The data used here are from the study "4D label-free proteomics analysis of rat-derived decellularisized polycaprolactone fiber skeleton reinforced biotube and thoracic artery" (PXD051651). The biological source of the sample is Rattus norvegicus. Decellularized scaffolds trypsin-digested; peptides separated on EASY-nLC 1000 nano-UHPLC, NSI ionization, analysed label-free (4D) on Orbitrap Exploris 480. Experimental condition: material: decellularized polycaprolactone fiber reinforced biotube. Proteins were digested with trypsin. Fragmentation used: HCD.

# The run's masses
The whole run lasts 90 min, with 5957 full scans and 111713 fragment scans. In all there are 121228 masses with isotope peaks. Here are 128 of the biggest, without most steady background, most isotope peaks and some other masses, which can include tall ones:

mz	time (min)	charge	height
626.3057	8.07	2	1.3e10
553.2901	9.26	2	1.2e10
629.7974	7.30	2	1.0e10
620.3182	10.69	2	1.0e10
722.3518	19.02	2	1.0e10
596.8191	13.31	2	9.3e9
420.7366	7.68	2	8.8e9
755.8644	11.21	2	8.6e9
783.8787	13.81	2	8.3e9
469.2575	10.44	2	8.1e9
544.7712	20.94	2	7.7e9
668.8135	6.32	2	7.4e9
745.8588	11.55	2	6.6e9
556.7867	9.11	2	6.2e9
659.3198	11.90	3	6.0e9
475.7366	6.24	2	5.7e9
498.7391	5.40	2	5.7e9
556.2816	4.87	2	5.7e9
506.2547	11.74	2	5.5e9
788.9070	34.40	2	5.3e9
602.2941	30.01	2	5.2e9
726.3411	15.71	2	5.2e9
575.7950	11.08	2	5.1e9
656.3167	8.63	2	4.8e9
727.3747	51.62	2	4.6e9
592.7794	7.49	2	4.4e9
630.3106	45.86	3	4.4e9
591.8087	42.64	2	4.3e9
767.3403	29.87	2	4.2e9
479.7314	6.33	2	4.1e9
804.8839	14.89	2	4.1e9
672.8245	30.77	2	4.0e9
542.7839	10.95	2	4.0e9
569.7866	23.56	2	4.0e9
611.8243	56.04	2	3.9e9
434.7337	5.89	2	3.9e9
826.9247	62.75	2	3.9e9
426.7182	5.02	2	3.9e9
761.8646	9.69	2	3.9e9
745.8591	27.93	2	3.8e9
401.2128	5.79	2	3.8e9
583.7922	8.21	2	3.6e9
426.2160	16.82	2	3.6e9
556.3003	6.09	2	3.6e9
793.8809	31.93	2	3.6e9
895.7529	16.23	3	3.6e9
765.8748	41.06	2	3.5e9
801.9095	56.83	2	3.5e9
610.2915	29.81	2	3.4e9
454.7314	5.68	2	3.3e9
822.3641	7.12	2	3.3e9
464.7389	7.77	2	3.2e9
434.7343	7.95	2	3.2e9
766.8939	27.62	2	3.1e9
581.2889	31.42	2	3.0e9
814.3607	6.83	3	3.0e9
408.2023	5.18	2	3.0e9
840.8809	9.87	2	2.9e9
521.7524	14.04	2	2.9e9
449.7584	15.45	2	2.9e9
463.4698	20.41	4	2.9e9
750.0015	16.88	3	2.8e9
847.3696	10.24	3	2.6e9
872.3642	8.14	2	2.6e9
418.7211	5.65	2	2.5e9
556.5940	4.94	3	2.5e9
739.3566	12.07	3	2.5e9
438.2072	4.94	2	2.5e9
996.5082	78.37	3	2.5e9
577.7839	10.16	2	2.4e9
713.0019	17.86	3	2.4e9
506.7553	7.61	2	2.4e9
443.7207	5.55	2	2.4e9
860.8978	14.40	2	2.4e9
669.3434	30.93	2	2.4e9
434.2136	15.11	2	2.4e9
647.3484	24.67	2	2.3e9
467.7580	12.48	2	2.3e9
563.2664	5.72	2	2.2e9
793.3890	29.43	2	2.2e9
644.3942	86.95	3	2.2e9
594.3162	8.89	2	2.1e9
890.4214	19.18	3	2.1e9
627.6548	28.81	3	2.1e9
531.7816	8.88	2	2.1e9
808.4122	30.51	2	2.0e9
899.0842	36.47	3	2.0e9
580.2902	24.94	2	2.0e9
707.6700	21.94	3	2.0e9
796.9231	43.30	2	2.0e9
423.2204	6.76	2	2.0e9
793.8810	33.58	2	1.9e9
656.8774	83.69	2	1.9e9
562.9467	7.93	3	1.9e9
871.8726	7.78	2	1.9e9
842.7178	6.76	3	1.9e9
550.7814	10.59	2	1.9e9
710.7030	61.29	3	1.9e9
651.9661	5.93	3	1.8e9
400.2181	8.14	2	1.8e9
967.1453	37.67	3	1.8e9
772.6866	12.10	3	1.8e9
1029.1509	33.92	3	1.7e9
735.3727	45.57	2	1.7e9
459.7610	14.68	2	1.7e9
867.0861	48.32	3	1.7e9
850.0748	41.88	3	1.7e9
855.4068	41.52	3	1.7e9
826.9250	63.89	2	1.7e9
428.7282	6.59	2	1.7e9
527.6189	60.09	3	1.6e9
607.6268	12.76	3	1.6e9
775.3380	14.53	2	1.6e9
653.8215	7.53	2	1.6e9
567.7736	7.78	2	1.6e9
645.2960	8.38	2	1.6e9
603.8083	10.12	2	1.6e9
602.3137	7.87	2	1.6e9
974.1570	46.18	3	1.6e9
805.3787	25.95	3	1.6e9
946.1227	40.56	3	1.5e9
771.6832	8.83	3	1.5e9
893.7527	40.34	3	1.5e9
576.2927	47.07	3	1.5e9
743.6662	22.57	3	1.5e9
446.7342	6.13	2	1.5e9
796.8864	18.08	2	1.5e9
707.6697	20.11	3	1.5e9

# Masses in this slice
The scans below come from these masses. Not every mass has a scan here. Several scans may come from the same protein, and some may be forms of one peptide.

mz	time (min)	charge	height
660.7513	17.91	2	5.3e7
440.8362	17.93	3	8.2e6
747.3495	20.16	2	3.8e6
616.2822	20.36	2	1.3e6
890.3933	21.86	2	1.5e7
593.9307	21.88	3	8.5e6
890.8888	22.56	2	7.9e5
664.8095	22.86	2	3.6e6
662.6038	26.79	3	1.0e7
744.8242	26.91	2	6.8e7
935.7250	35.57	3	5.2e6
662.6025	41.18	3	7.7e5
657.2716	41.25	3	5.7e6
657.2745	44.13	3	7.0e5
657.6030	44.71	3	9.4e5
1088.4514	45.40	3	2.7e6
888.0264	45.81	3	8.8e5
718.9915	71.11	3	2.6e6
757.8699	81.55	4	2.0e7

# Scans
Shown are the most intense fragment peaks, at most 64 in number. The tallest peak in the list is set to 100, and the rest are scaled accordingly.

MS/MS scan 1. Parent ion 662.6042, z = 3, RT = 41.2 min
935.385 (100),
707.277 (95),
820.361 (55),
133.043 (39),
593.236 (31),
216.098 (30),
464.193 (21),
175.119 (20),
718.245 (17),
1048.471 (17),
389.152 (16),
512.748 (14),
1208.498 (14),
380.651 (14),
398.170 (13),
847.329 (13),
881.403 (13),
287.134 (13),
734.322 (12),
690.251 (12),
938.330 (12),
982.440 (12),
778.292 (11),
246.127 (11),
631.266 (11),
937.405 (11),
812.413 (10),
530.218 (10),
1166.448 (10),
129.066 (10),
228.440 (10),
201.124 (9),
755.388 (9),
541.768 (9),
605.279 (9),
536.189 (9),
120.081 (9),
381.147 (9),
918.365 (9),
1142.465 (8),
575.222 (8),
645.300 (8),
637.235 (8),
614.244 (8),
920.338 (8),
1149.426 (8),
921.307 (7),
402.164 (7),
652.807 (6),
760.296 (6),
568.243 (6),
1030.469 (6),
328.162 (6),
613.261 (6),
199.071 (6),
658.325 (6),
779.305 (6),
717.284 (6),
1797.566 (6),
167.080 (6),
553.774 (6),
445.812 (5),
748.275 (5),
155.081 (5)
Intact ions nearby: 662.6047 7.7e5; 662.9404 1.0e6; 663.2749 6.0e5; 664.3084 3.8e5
Matches:
1. TNADQTM[Oxidation]C[Carbamidomethyl]LDINEC[Carbamidomethyl]ER (prob. 0.99)
Assigned peaks: 935.385 y7, 707.277 y5, 820.361 y6, 133.043 imm. C(cam), 593.236 y4, 216.098 b2, 464.193 y3, 175.119 y1, 1048.471 y8, 1208.498 y9, 287.134 b3, 690.251 y5-NH3, 938.330 b8, 778.292 b7, 631.266 b6, 530.218 b5, 1166.448 b10, 918.365 y7-NH3, 575.222 y4-H2O, 614.244 b6-NH3, 920.338 b8-H2O, 1149.426 b10-NH3, 921.307 b8-NH3, 402.164 b4, 760.296 b7-H2O, 1030.469 y8-H2O, 613.261 b6-H2O, 199.071 b2-NH3

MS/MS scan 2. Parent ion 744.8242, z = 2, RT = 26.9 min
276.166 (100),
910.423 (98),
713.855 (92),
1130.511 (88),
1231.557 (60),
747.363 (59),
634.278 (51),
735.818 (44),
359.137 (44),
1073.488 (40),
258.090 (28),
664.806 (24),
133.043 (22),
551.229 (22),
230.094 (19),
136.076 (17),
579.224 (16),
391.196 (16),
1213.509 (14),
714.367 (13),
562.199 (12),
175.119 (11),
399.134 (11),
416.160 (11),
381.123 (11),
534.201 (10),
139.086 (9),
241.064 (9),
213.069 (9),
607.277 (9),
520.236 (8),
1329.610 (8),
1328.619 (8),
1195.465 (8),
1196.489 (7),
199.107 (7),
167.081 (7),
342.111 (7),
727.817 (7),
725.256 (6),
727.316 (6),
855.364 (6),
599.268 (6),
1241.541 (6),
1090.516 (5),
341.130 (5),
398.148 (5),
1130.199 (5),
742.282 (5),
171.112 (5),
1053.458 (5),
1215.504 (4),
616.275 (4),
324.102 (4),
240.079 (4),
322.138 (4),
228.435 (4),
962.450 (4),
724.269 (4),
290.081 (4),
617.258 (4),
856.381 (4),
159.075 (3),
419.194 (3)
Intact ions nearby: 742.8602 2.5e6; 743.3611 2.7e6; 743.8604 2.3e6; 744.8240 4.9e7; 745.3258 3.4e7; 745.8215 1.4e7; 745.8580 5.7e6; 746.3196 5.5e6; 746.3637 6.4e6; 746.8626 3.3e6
Matches:
1. C[Carbamidomethyl]PTGYYLNEDTR (prob. 0.99)
Assigned peaks: 276.166 y2, 910.423 y7, 1130.511 y9, 1231.557 y10, 747.363 y6, 634.278 y5, 735.818 p-H2O^2, 359.137 b3, 1073.488 y8, 258.090 b2, 664.806 y11^2, 133.043 a1, 551.229 a5, 230.094 a2, 136.076 imm. Y, 579.224 b5, 391.196 y3, 175.119 y1, 416.160 b4, 607.277 y10-H2O^2, 520.236 y4, 1328.619 y11, 1195.465 b10-H2O, 199.107 internal-PT, 855.364 b7, 341.130 b3-H2O, 398.148 b4-H2O, 742.282 b6, 171.112 internal-PT-CO, 240.079 b2-H2O, 322.138 internal-TGY, 724.269 b6-H2O, 617.258 y5-NH3, 159.075 internal-TG, 419.194 internal-PTGY

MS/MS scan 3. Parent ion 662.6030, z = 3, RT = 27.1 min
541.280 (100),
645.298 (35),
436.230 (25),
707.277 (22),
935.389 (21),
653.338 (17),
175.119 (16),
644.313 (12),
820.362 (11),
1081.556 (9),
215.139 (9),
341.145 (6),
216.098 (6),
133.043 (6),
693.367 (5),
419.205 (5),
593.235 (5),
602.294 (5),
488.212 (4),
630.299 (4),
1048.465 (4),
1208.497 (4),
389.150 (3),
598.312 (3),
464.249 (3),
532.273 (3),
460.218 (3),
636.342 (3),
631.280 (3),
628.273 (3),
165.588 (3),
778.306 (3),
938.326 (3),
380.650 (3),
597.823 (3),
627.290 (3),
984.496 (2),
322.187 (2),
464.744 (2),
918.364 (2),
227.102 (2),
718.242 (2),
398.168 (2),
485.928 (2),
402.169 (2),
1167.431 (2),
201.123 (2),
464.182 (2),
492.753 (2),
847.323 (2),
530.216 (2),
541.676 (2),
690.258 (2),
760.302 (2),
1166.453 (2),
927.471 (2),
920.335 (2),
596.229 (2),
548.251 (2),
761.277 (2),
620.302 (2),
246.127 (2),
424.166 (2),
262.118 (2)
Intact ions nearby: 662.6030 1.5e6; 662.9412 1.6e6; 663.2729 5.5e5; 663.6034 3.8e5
Same precursor as scan 1, but 14 min earlier. Shared peaks include scan 1's b10, y1, y4, y5, y6, y7, y8 and y9.
Matches:
1. TNADQTM[Oxidation]C[Carbamidomethyl]LDINEC[Carbamidomethyl]ER (prob. 0.99)
Assigned peaks: 707.277 y5, 935.389 y7, 175.119 y1, 820.362 y6, 216.098 b2, 133.043 imm. C(cam), 593.235 y4, 1048.465 y8, 1208.497 y9, 389.150 internal-C[Carbamidomethyl]LD, 631.280 b6, 778.306 b7, 938.326 b8, 918.364 y7-NH3, 402.169 b4, 530.216 b5, 690.258 y5-NH3, 760.302 b7-H2O, 1166.453 b10, 920.335 b8-H2O, 761.277 b7-NH3

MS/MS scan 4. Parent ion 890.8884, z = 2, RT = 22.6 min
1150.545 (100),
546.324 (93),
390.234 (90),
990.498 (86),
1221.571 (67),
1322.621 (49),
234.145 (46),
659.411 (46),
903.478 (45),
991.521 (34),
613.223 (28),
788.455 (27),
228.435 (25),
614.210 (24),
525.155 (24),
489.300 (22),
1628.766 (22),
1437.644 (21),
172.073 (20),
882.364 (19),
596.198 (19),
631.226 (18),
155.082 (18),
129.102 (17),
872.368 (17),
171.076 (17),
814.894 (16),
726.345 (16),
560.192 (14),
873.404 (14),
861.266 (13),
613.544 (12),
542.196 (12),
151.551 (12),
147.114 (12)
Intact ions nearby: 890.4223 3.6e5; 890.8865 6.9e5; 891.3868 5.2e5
Matches:
1. GDNGDTAC[Carbamidomethyl]SN[Deamidated]EIGVGVSK (prob. 0.98)
Assigned peaks: 1150.545 y11, 546.324 y6, 390.234 y4, 990.498 y10, 1221.571 y12, 1322.621 y13, 234.145 y2, 659.411 y7, 903.478 y9, 613.223 b7-H2O, 788.455 y8, 614.210 b7-NH3, 489.300 y5, 1437.644 y14, 172.073 internal-NG, 882.364 p-NH3^2, 631.226 b7, 129.102 y1-H2O, 560.192 b6, 861.266 b9-NH3, 147.114 y1

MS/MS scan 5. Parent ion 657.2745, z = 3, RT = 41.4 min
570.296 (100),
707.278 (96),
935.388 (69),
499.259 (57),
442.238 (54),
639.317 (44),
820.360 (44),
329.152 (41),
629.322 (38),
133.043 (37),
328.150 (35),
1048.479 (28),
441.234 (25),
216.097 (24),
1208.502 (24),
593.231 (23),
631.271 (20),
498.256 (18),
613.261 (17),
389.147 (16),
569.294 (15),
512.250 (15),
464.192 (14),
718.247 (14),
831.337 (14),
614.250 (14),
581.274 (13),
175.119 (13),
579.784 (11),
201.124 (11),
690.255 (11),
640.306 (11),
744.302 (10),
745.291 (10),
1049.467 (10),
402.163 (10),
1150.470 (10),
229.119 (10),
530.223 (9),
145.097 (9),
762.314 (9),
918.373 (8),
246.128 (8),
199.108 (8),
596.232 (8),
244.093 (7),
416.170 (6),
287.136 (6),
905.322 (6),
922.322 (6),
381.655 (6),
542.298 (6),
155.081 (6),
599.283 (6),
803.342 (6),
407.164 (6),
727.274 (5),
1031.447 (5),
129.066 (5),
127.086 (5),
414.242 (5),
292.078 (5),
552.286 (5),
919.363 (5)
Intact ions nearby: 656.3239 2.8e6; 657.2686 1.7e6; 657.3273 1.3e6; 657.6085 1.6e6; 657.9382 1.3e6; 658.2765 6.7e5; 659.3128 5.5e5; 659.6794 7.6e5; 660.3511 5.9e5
Compared with scan 3, this peptide measures about 15.99 Da lighter. Shared peaks include scan 3's b6, y1, y4, y5, y6, y7, y8 and y9. Shifted by that mass: scan 3's b7 to 762.314, b8 to 922.322, b10 to 1150.470.
Matches:
1. TNADQTMC[Carbamidomethyl]LDINEC[Carbamidomethyl]ER (prob. 0.99)
Assigned peaks: 707.278 y5, 935.388 y7, 820.360 y6, 133.043 imm. C(cam), 1048.479 y8, 216.097 b2, 1208.502 y9, 593.231 y4, 631.271 b6, 613.261 b6-H2O, 389.147 internal-C[Carbamidomethyl]LD, 464.192 y3, 614.250 b6-NH3, 175.119 y1, 201.124 internal-LD-CO, 690.255 y5-NH3, 744.302 b7-H2O, 745.291 b7-NH3, 402.163 b4, 1150.470 b10, 229.119 internal-LD, 530.223 b5, 762.314 b7, 918.373 y7-NH3, 596.232 y9-NH3^2, 244.093 internal-DQ, 287.136 b3, 905.322 b8-NH3, 922.322 b8, 803.342 y6-NH3, 1031.447 y8-NH3, 292.078 internal-MC[Carbamidomethyl]

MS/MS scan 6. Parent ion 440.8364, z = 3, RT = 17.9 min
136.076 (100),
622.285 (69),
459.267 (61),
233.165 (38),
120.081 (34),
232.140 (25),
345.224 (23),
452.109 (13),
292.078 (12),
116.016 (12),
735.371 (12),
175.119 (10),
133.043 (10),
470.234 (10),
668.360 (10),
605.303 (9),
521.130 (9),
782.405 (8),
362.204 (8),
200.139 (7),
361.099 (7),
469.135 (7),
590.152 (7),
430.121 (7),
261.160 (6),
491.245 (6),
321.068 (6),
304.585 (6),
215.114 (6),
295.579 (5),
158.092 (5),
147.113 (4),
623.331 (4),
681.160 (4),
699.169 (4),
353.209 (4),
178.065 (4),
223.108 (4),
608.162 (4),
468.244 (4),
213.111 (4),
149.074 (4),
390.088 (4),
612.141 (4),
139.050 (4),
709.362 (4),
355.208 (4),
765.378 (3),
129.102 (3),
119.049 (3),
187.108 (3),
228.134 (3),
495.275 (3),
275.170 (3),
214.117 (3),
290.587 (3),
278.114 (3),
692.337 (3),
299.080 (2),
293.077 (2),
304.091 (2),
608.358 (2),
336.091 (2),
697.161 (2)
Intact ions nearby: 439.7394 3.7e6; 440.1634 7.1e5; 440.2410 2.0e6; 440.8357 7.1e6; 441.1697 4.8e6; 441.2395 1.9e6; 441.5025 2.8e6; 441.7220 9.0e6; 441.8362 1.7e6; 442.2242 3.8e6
Matches:
1. MC[Carbamidomethyl]C[Carbamidomethyl]C[Carbamidomethyl]SYNIGR (prob. 0.99)
Assigned peaks: 136.076 imm. Y, 459.267 y4, 232.140 y2, 345.224 y3, 452.109 b3, 292.078 b2, 175.119 y1, 133.043 imm. C(cam), 605.303 y5-NH3, 200.139 internal-NI-CO, 321.068 internal-C[Carbamidomethyl]C[Carbamidomethyl], 215.114 y2-NH3, 158.092 y1-NH3, 681.160 b5-H2O, 699.169 b5, 612.141 b4, 709.362 y6, 228.134 internal-NI, 278.114 internal-YN, 692.337 y6-NH3

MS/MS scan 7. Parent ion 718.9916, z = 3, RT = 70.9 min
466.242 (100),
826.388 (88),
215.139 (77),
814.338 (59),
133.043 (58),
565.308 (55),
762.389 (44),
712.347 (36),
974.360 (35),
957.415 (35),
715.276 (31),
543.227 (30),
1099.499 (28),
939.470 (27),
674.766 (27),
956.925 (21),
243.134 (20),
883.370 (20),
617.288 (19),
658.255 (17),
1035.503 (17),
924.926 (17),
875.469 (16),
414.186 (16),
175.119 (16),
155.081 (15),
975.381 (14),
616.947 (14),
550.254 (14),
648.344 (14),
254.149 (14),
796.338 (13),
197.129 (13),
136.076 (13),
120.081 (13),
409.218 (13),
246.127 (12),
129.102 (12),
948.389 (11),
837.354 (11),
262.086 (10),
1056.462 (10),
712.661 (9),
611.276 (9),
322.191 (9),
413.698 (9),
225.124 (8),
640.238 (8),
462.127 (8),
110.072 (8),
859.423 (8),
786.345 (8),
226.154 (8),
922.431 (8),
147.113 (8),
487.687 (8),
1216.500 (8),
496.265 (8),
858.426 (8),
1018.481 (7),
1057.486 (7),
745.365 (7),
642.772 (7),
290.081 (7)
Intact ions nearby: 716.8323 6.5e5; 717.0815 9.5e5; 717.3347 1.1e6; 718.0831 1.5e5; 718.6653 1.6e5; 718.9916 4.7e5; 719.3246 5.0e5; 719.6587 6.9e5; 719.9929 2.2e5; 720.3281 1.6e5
Matches:
1. EIPGVC[Carbamidomethyl]EN[Deamidated]GVC[Carbamidomethyl]INM[Oxidation]VGSFR (prob. 0.85)
Assigned peaks: 466.242 y4, 826.388 y7, 215.139 a2, 133.043 imm. C(cam), 565.308 y5, 762.389 y7-CH4SO, 712.347 y6, 957.415 b9, 543.227 internal-PGVC[Carbamidomethyl]E, 1099.499 y9, 939.470 y8, 956.925 y17^2, 243.134 b2, 658.255 internal-PGVC[Carbamidomethyl]EN[Deamidated], 1035.503 y9-CH4SO, 924.926 y17-CH4SO^2, 875.469 y8-CH4SO, 175.119 y1, 155.081 internal-PG, 550.254 y9^2, 648.344 y6-CH4SO, 254.149 internal-PGV, 120.081 imm. F, 409.218 y3, 262.086 internal-NM[Oxidation], 1056.462 b10, 322.191 y2, 413.698 y7^2, 225.124 b2-H2O, 462.127 internal-C[Carbamidomethyl]EN[Deamidated]G, 922.431 y8-NH3, 1216.500 b11, 290.081 internal-C[Carbamidomethyl]E

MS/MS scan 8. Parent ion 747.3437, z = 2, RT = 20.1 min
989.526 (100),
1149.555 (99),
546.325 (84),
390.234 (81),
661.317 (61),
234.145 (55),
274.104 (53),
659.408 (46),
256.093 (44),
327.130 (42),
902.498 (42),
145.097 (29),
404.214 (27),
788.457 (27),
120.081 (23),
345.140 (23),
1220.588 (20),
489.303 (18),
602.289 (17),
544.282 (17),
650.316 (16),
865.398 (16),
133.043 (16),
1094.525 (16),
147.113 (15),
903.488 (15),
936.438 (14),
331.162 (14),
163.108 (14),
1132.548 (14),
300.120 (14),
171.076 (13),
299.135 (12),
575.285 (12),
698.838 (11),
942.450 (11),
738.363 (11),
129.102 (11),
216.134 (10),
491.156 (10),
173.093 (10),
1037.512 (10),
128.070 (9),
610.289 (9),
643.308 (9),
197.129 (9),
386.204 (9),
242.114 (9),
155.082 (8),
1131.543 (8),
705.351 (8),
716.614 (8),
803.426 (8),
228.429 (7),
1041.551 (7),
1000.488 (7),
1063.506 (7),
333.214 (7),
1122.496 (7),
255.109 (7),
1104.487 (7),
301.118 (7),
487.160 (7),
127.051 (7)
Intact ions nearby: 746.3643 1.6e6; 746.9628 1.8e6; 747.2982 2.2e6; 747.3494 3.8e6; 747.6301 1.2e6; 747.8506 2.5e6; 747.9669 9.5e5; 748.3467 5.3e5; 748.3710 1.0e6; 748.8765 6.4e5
Against scan 4, this peptide measures about 287.09 Da lighter. Recurring here: that scan's y1, y2, y4, y5, y6, y7 and y8.
Matches:
1. GDTAC[Carbamidomethyl]SNEIGVGVSK (prob. 0.90)
Assigned peaks: 989.526 y10, 1149.555 y11, 546.325 y6, 390.234 y4, 661.317 y13^2, 234.145 y2, 274.104 b3, 659.408 y7, 256.093 b3-H2O, 327.130 b4-H2O, 902.498 y9, 145.097 internal-TA-CO, 788.457 y8, 345.140 b4, 1220.588 y12, 489.303 y5, 602.289 y12-NH3^2, 133.043 imm. C(cam), 147.113 y1, 575.285 y11^2, 129.102 y1-H2O, 216.134 y2-H2O, 491.156 internal-C[Carbamidomethyl]SNE, 173.093 internal-TA, 155.082 internal-TA-H2O, 1131.543 y11-H2O, 333.214 y3, 487.160 b5-H2O

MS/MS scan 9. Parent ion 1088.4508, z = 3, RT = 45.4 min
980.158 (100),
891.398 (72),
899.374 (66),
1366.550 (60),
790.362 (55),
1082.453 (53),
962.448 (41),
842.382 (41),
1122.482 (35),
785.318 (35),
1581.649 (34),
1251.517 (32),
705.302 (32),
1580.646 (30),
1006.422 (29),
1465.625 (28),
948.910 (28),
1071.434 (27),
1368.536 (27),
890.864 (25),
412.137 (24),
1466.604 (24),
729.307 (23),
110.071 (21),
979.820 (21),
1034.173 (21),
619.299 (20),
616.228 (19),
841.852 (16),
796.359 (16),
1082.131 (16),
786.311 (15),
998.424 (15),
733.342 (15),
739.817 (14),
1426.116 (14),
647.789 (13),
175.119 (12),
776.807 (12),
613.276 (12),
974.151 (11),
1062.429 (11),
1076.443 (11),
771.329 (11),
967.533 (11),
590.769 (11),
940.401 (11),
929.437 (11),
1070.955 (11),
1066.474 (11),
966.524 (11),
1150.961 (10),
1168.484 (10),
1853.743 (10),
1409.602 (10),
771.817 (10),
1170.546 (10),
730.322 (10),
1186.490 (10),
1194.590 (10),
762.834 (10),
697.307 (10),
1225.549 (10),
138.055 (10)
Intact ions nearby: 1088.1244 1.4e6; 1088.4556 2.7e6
Matches:
1. C[Carbamidomethyl]NHGFILSHNNDC[Carbamidomethyl]IDVDEC[Carbamidomethyl]ATGNGNLC[Carbamidomethyl]R at M+1 (prob. 0.99)
Assigned peaks: 891.398 y8, 899.374 b15^2, 1366.550 y12, 790.362 y7, 1082.453 p-NH3^3, 962.448 y9, 842.382 b7, 1122.482 y10, 785.318 b13^2, 1581.649 y14 isotope, 1251.517 y11, 705.302 b12^2, 1580.646 y14, 1006.422 b17^2, 1465.625 y13, 948.910 b16^2, 890.864 b15-NH3^2, 412.137 b3, 729.307 b6, 110.071 imm. H, 619.299 y5, 616.228 b5, 841.852 b14^2, 1082.131 p-H2O^3, 733.342 y6, 1426.116 y25^2, 647.789 b11^2, 175.119 y1, 776.807 b13-NH3^2, 1062.429 b18-NH3^2, 590.769 b10^2, 940.401 b16-NH3^2, 929.437 b8, 1070.955 b18^2, 1066.474 b9, 1150.961 b19^2, 1853.743 y16, 1409.602 b12, 1186.490 b20^2

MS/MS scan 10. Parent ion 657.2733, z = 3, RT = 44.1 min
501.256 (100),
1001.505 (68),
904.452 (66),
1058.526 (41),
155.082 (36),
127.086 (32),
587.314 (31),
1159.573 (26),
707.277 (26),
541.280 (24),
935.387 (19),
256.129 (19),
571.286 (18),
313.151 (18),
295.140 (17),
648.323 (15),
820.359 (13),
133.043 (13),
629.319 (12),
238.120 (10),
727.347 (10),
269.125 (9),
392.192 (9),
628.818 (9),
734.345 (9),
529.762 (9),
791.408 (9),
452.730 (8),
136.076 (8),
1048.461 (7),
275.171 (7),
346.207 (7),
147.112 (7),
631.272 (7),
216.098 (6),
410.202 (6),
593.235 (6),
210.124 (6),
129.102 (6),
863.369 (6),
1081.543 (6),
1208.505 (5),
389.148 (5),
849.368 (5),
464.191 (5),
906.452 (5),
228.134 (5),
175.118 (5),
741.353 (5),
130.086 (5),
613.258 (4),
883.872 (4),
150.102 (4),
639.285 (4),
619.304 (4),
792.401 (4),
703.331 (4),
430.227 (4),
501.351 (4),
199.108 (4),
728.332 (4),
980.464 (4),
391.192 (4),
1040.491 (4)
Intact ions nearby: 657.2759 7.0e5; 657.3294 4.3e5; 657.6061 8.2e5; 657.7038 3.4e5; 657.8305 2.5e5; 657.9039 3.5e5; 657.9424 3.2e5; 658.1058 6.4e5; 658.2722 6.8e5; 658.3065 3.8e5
Same precursor as scan 5, but 3 min later. Shared peaks include that scan's y1, y3, y4, y5, y6, y7, y8 and y9.
Matches:
1. TNADQTMC[Carbamidomethyl]LDINEC[Carbamidomethyl]ER (prob. 0.90)
Assigned peaks: 707.277 y5, 935.387 y7, 820.359 y6, 133.043 imm. C(cam), 269.125 b3-H2O, 1048.461 y8, 631.272 b6, 216.098 b2, 593.235 y4, 1208.505 y9, 464.191 y3, 175.118 y1, 613.258 b6-H2O

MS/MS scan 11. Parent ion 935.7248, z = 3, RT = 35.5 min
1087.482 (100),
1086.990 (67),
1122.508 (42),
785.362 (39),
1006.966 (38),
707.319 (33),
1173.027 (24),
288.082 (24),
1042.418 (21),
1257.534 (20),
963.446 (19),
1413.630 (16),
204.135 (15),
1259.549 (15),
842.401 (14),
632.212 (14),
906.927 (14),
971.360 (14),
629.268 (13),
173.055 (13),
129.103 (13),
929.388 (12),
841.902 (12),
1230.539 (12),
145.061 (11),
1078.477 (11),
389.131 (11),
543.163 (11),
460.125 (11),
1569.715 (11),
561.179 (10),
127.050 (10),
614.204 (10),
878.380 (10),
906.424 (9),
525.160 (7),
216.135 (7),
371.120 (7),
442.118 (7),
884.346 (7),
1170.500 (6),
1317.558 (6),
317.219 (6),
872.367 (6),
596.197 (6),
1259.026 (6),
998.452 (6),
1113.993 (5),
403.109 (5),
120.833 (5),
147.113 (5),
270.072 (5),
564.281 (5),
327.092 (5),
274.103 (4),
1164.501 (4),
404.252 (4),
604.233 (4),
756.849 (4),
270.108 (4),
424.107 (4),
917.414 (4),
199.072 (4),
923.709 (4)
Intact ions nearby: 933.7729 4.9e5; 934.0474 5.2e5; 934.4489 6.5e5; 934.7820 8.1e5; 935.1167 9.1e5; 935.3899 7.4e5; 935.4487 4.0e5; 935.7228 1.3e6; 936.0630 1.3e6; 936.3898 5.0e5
Matches:
1. GDN[Deamidated]GDTAC[Carbamidomethyl]SNEIGVGVSKASC[Carbamidomethyl]C[Carbamidomethyl]C[Carbamidomethyl]SLGK at M+1 (prob. 0.90)
Assigned peaks: 1087.482 y20^2 isotope, 1086.990 y20^2, 1122.508 y21^2, 785.362 y15^2, 1006.966 y19^2, 707.319 y13^2, 1173.027 y22^2, 288.082 b3, 1042.418 y9, 1257.534 y11, 963.446 y18^2, 1413.630 y13, 204.135 y2, 842.401 y16^2 isotope, 632.212 b7, 906.927 y17^2 isotope, 971.360 y8, 629.268 y11^2, 173.055 b2, 129.103 y1-H2O, 929.388 p-H2O^3, 841.902 y16^2, 1230.539 y23^2, 145.061 a2, 1078.477 y20-NH3^2, 389.131 internal-N[Deamidated]GDT, 543.163 b6-H2O, 460.125 b5, 1569.715 y15, 561.179 b6, 614.204 b7-H2O, 906.424 y17^2, 216.135 internal-SK, 442.118 b5-H2O, 884.346 y7, 1170.500 y10, 317.219 y3, 1259.026 y24^2, 998.452 y19-NH3^2, 1113.993 y21-NH3^2, 403.109 internal-DN[Deamidated]GD, 147.113 y1, 270.072 b3-H2O, 564.281 y5, 327.092 b4-H2O, 274.103 internal-GDT, 1164.501 y22-NH3^2, 404.252 y4, 756.849 y14^2, 917.414 b19^2

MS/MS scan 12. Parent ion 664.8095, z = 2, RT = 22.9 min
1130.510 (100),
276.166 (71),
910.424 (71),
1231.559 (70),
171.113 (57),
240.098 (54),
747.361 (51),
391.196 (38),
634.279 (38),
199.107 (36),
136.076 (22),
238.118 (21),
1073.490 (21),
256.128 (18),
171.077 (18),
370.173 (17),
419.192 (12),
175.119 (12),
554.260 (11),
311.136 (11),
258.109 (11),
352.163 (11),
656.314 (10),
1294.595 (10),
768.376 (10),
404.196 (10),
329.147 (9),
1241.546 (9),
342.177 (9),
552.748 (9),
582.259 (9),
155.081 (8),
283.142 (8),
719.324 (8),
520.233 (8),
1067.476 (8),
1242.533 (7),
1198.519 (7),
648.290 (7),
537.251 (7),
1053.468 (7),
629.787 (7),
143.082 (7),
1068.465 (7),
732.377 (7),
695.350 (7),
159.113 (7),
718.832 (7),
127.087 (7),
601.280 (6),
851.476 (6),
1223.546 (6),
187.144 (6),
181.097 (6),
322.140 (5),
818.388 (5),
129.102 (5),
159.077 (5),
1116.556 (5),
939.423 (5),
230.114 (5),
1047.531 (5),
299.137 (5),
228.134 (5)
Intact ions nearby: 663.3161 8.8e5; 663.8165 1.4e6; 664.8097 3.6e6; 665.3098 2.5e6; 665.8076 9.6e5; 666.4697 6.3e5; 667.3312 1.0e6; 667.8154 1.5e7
Compared with scan 2, the neutral mass is about 160.03 Da lighter. Recurring here: scan 2's y3, y4, y5, y6, y7, y8, y9 and y10. Shifted by that mass: that scan's b3 to 199.107 (b2 here), b4 to 256.128 (b3 here), b5 to 419.192 (b4 here), b6 to 582.259 (b5 here).
Matches:
1. PTGYYLNEDTR (prob. 0.99)
Assigned peaks: 1130.510 y9, 276.166 y2, 910.424 y7, 1231.559 y10, 171.113 a2, 747.361 y6, 391.196 y3, 634.279 y5, 199.107 b2, 136.076 imm. Y, 238.118 b3-H2O, 1073.490 y8, 256.128 b3, 419.192 b4, 175.119 y1, 554.260 a5, 582.259 b5, 520.233 y4, 537.251 y8^2, 181.097 b2-H2O, 322.140 internal-TGY, 159.077 internal-TG, 228.134 a3

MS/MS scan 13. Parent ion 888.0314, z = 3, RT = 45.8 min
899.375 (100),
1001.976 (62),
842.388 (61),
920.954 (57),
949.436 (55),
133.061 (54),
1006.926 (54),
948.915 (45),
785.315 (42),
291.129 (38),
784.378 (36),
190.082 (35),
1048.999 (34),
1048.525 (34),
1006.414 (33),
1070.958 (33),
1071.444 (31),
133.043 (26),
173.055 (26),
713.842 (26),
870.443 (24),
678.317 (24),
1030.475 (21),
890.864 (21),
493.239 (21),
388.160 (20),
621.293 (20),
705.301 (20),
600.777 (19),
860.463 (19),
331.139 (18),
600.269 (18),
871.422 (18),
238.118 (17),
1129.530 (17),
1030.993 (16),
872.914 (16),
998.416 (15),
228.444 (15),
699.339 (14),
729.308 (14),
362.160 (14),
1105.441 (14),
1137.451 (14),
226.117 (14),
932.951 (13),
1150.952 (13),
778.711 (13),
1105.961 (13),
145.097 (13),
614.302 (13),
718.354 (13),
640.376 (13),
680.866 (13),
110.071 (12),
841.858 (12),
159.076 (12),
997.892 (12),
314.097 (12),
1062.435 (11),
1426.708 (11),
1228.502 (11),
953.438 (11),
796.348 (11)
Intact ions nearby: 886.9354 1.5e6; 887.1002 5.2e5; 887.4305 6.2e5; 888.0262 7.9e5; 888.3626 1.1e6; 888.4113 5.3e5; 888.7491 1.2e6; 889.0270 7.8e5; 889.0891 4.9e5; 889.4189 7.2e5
Matches:
1. C[Carbamidomethyl]NHGFILSHNNDC[Carbamidomethyl]IDVDEC[Carbamidomethyl]ATGN (prob. 0.99)
Assigned peaks: 899.375 b15^2, 842.388 b7, 133.061 y1, 948.915 b16^2, 785.315 b13^2, 291.129 y3, 190.082 y2, 1006.414 b17^2, 1070.958 b18^2, 133.043 a1, 173.055 y2-NH3, 890.864 b15-NH3^2, 705.301 b12^2, 729.308 b6, 362.160 y4, 1150.952 b19^2, 110.071 imm. H, 841.858 b14^2, 159.076 internal-TG, 997.892 b17-NH3^2, 1062.435 b18-NH3^2, 1228.502 b21-NH3^2

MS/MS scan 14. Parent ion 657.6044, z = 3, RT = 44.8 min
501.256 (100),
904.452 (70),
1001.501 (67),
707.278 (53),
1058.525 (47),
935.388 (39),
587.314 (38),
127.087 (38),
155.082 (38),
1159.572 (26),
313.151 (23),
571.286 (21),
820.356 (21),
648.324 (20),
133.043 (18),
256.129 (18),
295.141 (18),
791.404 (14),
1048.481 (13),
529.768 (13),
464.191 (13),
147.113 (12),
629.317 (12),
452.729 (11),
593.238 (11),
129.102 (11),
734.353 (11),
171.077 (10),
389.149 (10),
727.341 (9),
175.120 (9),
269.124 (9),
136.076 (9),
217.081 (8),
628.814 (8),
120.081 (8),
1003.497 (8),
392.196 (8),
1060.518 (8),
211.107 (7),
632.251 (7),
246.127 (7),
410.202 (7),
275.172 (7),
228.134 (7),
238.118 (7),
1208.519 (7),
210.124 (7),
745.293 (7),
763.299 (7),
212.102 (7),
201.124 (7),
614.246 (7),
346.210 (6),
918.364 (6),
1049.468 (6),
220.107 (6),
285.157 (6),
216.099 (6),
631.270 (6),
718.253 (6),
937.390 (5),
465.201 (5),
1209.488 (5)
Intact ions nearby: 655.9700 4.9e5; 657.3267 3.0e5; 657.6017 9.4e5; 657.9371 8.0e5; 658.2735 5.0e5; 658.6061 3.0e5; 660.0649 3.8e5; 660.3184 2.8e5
Matches:
1. TNADQTMC[Carbamidomethyl]LDINEC[Carbamidomethyl]ER at M+1 (prob. 0.35)
2. TN[Deamidated]ADQTMC[Carbamidomethyl]LDINEC[Carbamidomethyl]ER (prob. 0.35)
3. TNADQ[Deamidated]TMC[Carbamidomethyl]LDINEC[Carbamidomethyl]ER (prob. 0.10)
Assigned peaks under the best match: 707.278 y5, 935.388 y7, 820.356 y6, 133.043 imm. C(cam), 1048.481 y8, 464.191 y3, 593.238 y4, 175.120 y1, 269.124 b3-H2O, 1208.519 y9, 745.293 b7-NH3, 614.246 b6-NH3, 918.364 y7-NH3, 216.099 b2, 631.270 b6

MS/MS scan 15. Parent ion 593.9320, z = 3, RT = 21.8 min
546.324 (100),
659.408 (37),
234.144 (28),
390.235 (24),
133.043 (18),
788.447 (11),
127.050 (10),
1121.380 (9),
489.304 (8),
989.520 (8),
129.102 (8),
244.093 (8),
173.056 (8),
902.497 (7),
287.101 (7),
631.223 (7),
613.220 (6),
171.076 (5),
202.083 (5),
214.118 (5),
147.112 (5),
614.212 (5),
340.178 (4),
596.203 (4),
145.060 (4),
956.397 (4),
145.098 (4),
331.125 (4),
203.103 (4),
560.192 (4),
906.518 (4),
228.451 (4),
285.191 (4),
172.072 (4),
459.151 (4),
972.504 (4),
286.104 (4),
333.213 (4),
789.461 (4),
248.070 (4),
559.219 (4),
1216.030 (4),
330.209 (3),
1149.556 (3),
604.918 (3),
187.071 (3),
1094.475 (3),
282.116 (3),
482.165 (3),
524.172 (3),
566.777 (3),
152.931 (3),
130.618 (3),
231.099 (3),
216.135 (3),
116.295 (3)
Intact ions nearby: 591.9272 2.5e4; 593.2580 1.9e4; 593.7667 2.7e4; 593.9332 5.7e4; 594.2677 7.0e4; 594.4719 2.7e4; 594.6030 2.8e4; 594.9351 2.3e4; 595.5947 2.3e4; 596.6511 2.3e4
Relative to scan 4, the neutral mass is about 0.99 Da lighter. Shared peaks include that scan's b7, y1, y2, y4, y5, y6, y7 and y8. Moved by the same mass: that scan's y9 to 902.497, y10 to 989.520, y11 to 1149.556.
Matches:
1. GDNGDTAC[Carbamidomethyl]SNEIGVGVSK (prob. 0.99)
Assigned peaks: 546.324 y6, 659.408 y7, 234.144 y2, 390.235 y4, 133.043 imm. C(cam), 788.447 y8, 1121.380 b11, 489.304 y5, 989.520 y10, 129.102 y1-H2O, 244.093 internal-NE, 173.056 b2, 902.497 y9, 287.101 b3, 631.223 b7, 613.220 b7-H2O, 202.083 internal-SN, 214.118 internal-GVG, 147.112 y1, 614.212 b7-NH3, 145.060 a2, 331.125 internal-SNE, 560.192 b6, 172.072 internal-NG, 459.151 b5, 972.504 y10-NH3, 333.213 y3, 248.070 internal-C[Carbamidomethyl]S, 330.209 y7^2, 1149.556 y11, 566.777 y11-NH3^2, 216.135 y2-H2O

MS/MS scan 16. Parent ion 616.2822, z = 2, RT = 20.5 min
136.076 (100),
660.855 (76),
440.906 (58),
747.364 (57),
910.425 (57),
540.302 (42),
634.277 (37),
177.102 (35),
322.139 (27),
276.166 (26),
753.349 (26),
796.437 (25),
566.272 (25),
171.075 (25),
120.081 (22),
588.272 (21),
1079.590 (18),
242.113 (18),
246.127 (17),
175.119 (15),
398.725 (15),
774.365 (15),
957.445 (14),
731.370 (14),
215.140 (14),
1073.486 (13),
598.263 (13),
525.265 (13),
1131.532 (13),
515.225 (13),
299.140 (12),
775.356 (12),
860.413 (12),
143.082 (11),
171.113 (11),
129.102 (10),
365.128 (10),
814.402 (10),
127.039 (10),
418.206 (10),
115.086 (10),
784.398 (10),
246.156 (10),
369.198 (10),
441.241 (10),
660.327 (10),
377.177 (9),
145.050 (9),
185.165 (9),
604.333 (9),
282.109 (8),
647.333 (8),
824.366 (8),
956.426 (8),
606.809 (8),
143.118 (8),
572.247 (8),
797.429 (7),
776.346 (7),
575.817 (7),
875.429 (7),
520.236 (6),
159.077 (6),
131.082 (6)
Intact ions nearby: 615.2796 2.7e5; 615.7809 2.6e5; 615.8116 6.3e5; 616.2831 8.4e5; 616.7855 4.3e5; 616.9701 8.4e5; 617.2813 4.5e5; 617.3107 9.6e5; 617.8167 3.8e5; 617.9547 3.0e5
Compared with scan 12, this peptide measures about 97.05 Da lighter. The peaks in common include scan 12's y1, y2, y4, y5, y6, y7 and y8. Moved by the same mass: that scan's b3 to 159.077 (b2 here), b4 to 322.139 (b3 here).
Matches:
1. TGYYLNEDTR (prob. 0.99)
Assigned peaks: 136.076 imm. Y, 747.364 y6, 910.425 y7, 634.277 y5, 322.139 b3, 276.166 y2, 175.119 y1, 1073.486 y8, 520.236 y4, 159.077 b2, 131.082 a2

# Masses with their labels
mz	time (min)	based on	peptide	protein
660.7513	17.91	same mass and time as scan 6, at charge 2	MC[Carbamidomethyl]C[Carbamidomethyl]C[Carbamidomethyl]SYNIGR	Fbn1
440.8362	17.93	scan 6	MC[Carbamidomethyl]C[Carbamidomethyl]C[Carbamidomethyl]SYNIGR	Fbn1
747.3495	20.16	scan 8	GDTAC[Carbamidomethyl]SNEIGVGVSK	Fbn1
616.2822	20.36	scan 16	TGYYLNEDTR	Fbn1
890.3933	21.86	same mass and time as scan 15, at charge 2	GDNGDTAC[Carbamidomethyl]SNEIGVGVSK	Fbn1
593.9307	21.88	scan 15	GDNGDTAC[Carbamidomethyl]SNEIGVGVSK	Fbn1
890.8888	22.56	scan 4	GDNGDTAC[Carbamidomethyl]SN[Deamidated]EIGVGVSK	Fbn1
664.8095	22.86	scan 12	PTGYYLNEDTR	Fbn1
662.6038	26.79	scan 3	TNADQTM[Oxidation]C[Carbamidomethyl]LDINEC[Carbamidomethyl]ER	Fbn1
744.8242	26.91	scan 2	C[Carbamidomethyl]PTGYYLNEDTR	Fbn1
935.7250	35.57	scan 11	GDN[Deamidated]GDTAC[Carbamidomethyl]SNEIGVGVSKASC[Carbamidomethyl]C[Carbamidomethyl]C[Carbamidomethyl]SLGK at M+1	Fbn1
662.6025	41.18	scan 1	TNADQTM[Oxidation]C[Carbamidomethyl]LDINEC[Carbamidomethyl]ER	Fbn1
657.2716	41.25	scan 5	TNADQTMC[Carbamidomethyl]LDINEC[Carbamidomethyl]ER	Fbn1
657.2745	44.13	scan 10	TNADQTMC[Carbamidomethyl]LDINEC[Carbamidomethyl]ER	Fbn1
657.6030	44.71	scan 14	TNADQTMC[Carbamidomethyl]LDINEC[Carbamidomethyl]ER at M+1 (modification uncertain)	Fbn1
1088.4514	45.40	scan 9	C[Carbamidomethyl]NHGFILSHNNDC[Carbamidomethyl]IDVDEC[Carbamidomethyl]ATGNGNLC[Carbamidomethyl]R at M+1	Fbn1
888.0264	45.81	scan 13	C[Carbamidomethyl]NHGFILSHNNDC[Carbamidomethyl]IDVDEC[Carbamidomethyl]ATGN	Fbn1
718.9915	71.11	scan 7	EIPGVC[Carbamidomethyl]EN[Deamidated]GVC[Carbamidomethyl]INM[Oxidation]VGSFR	Fbn1
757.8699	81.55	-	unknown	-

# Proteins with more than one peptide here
- Scans 1, 2, 3, 4, 5, 6, 7, 8, 9, 10, 11, 12, 13, 14, 15 and 16: 11 peptides of Fibrillin-1 (Fbn1, A6HPX0). These scans cover residues 1543-1569, 1634-1645, 1719-1728, 1773-1791, 1883-1898 and 1917-1944 of its 2872 residues.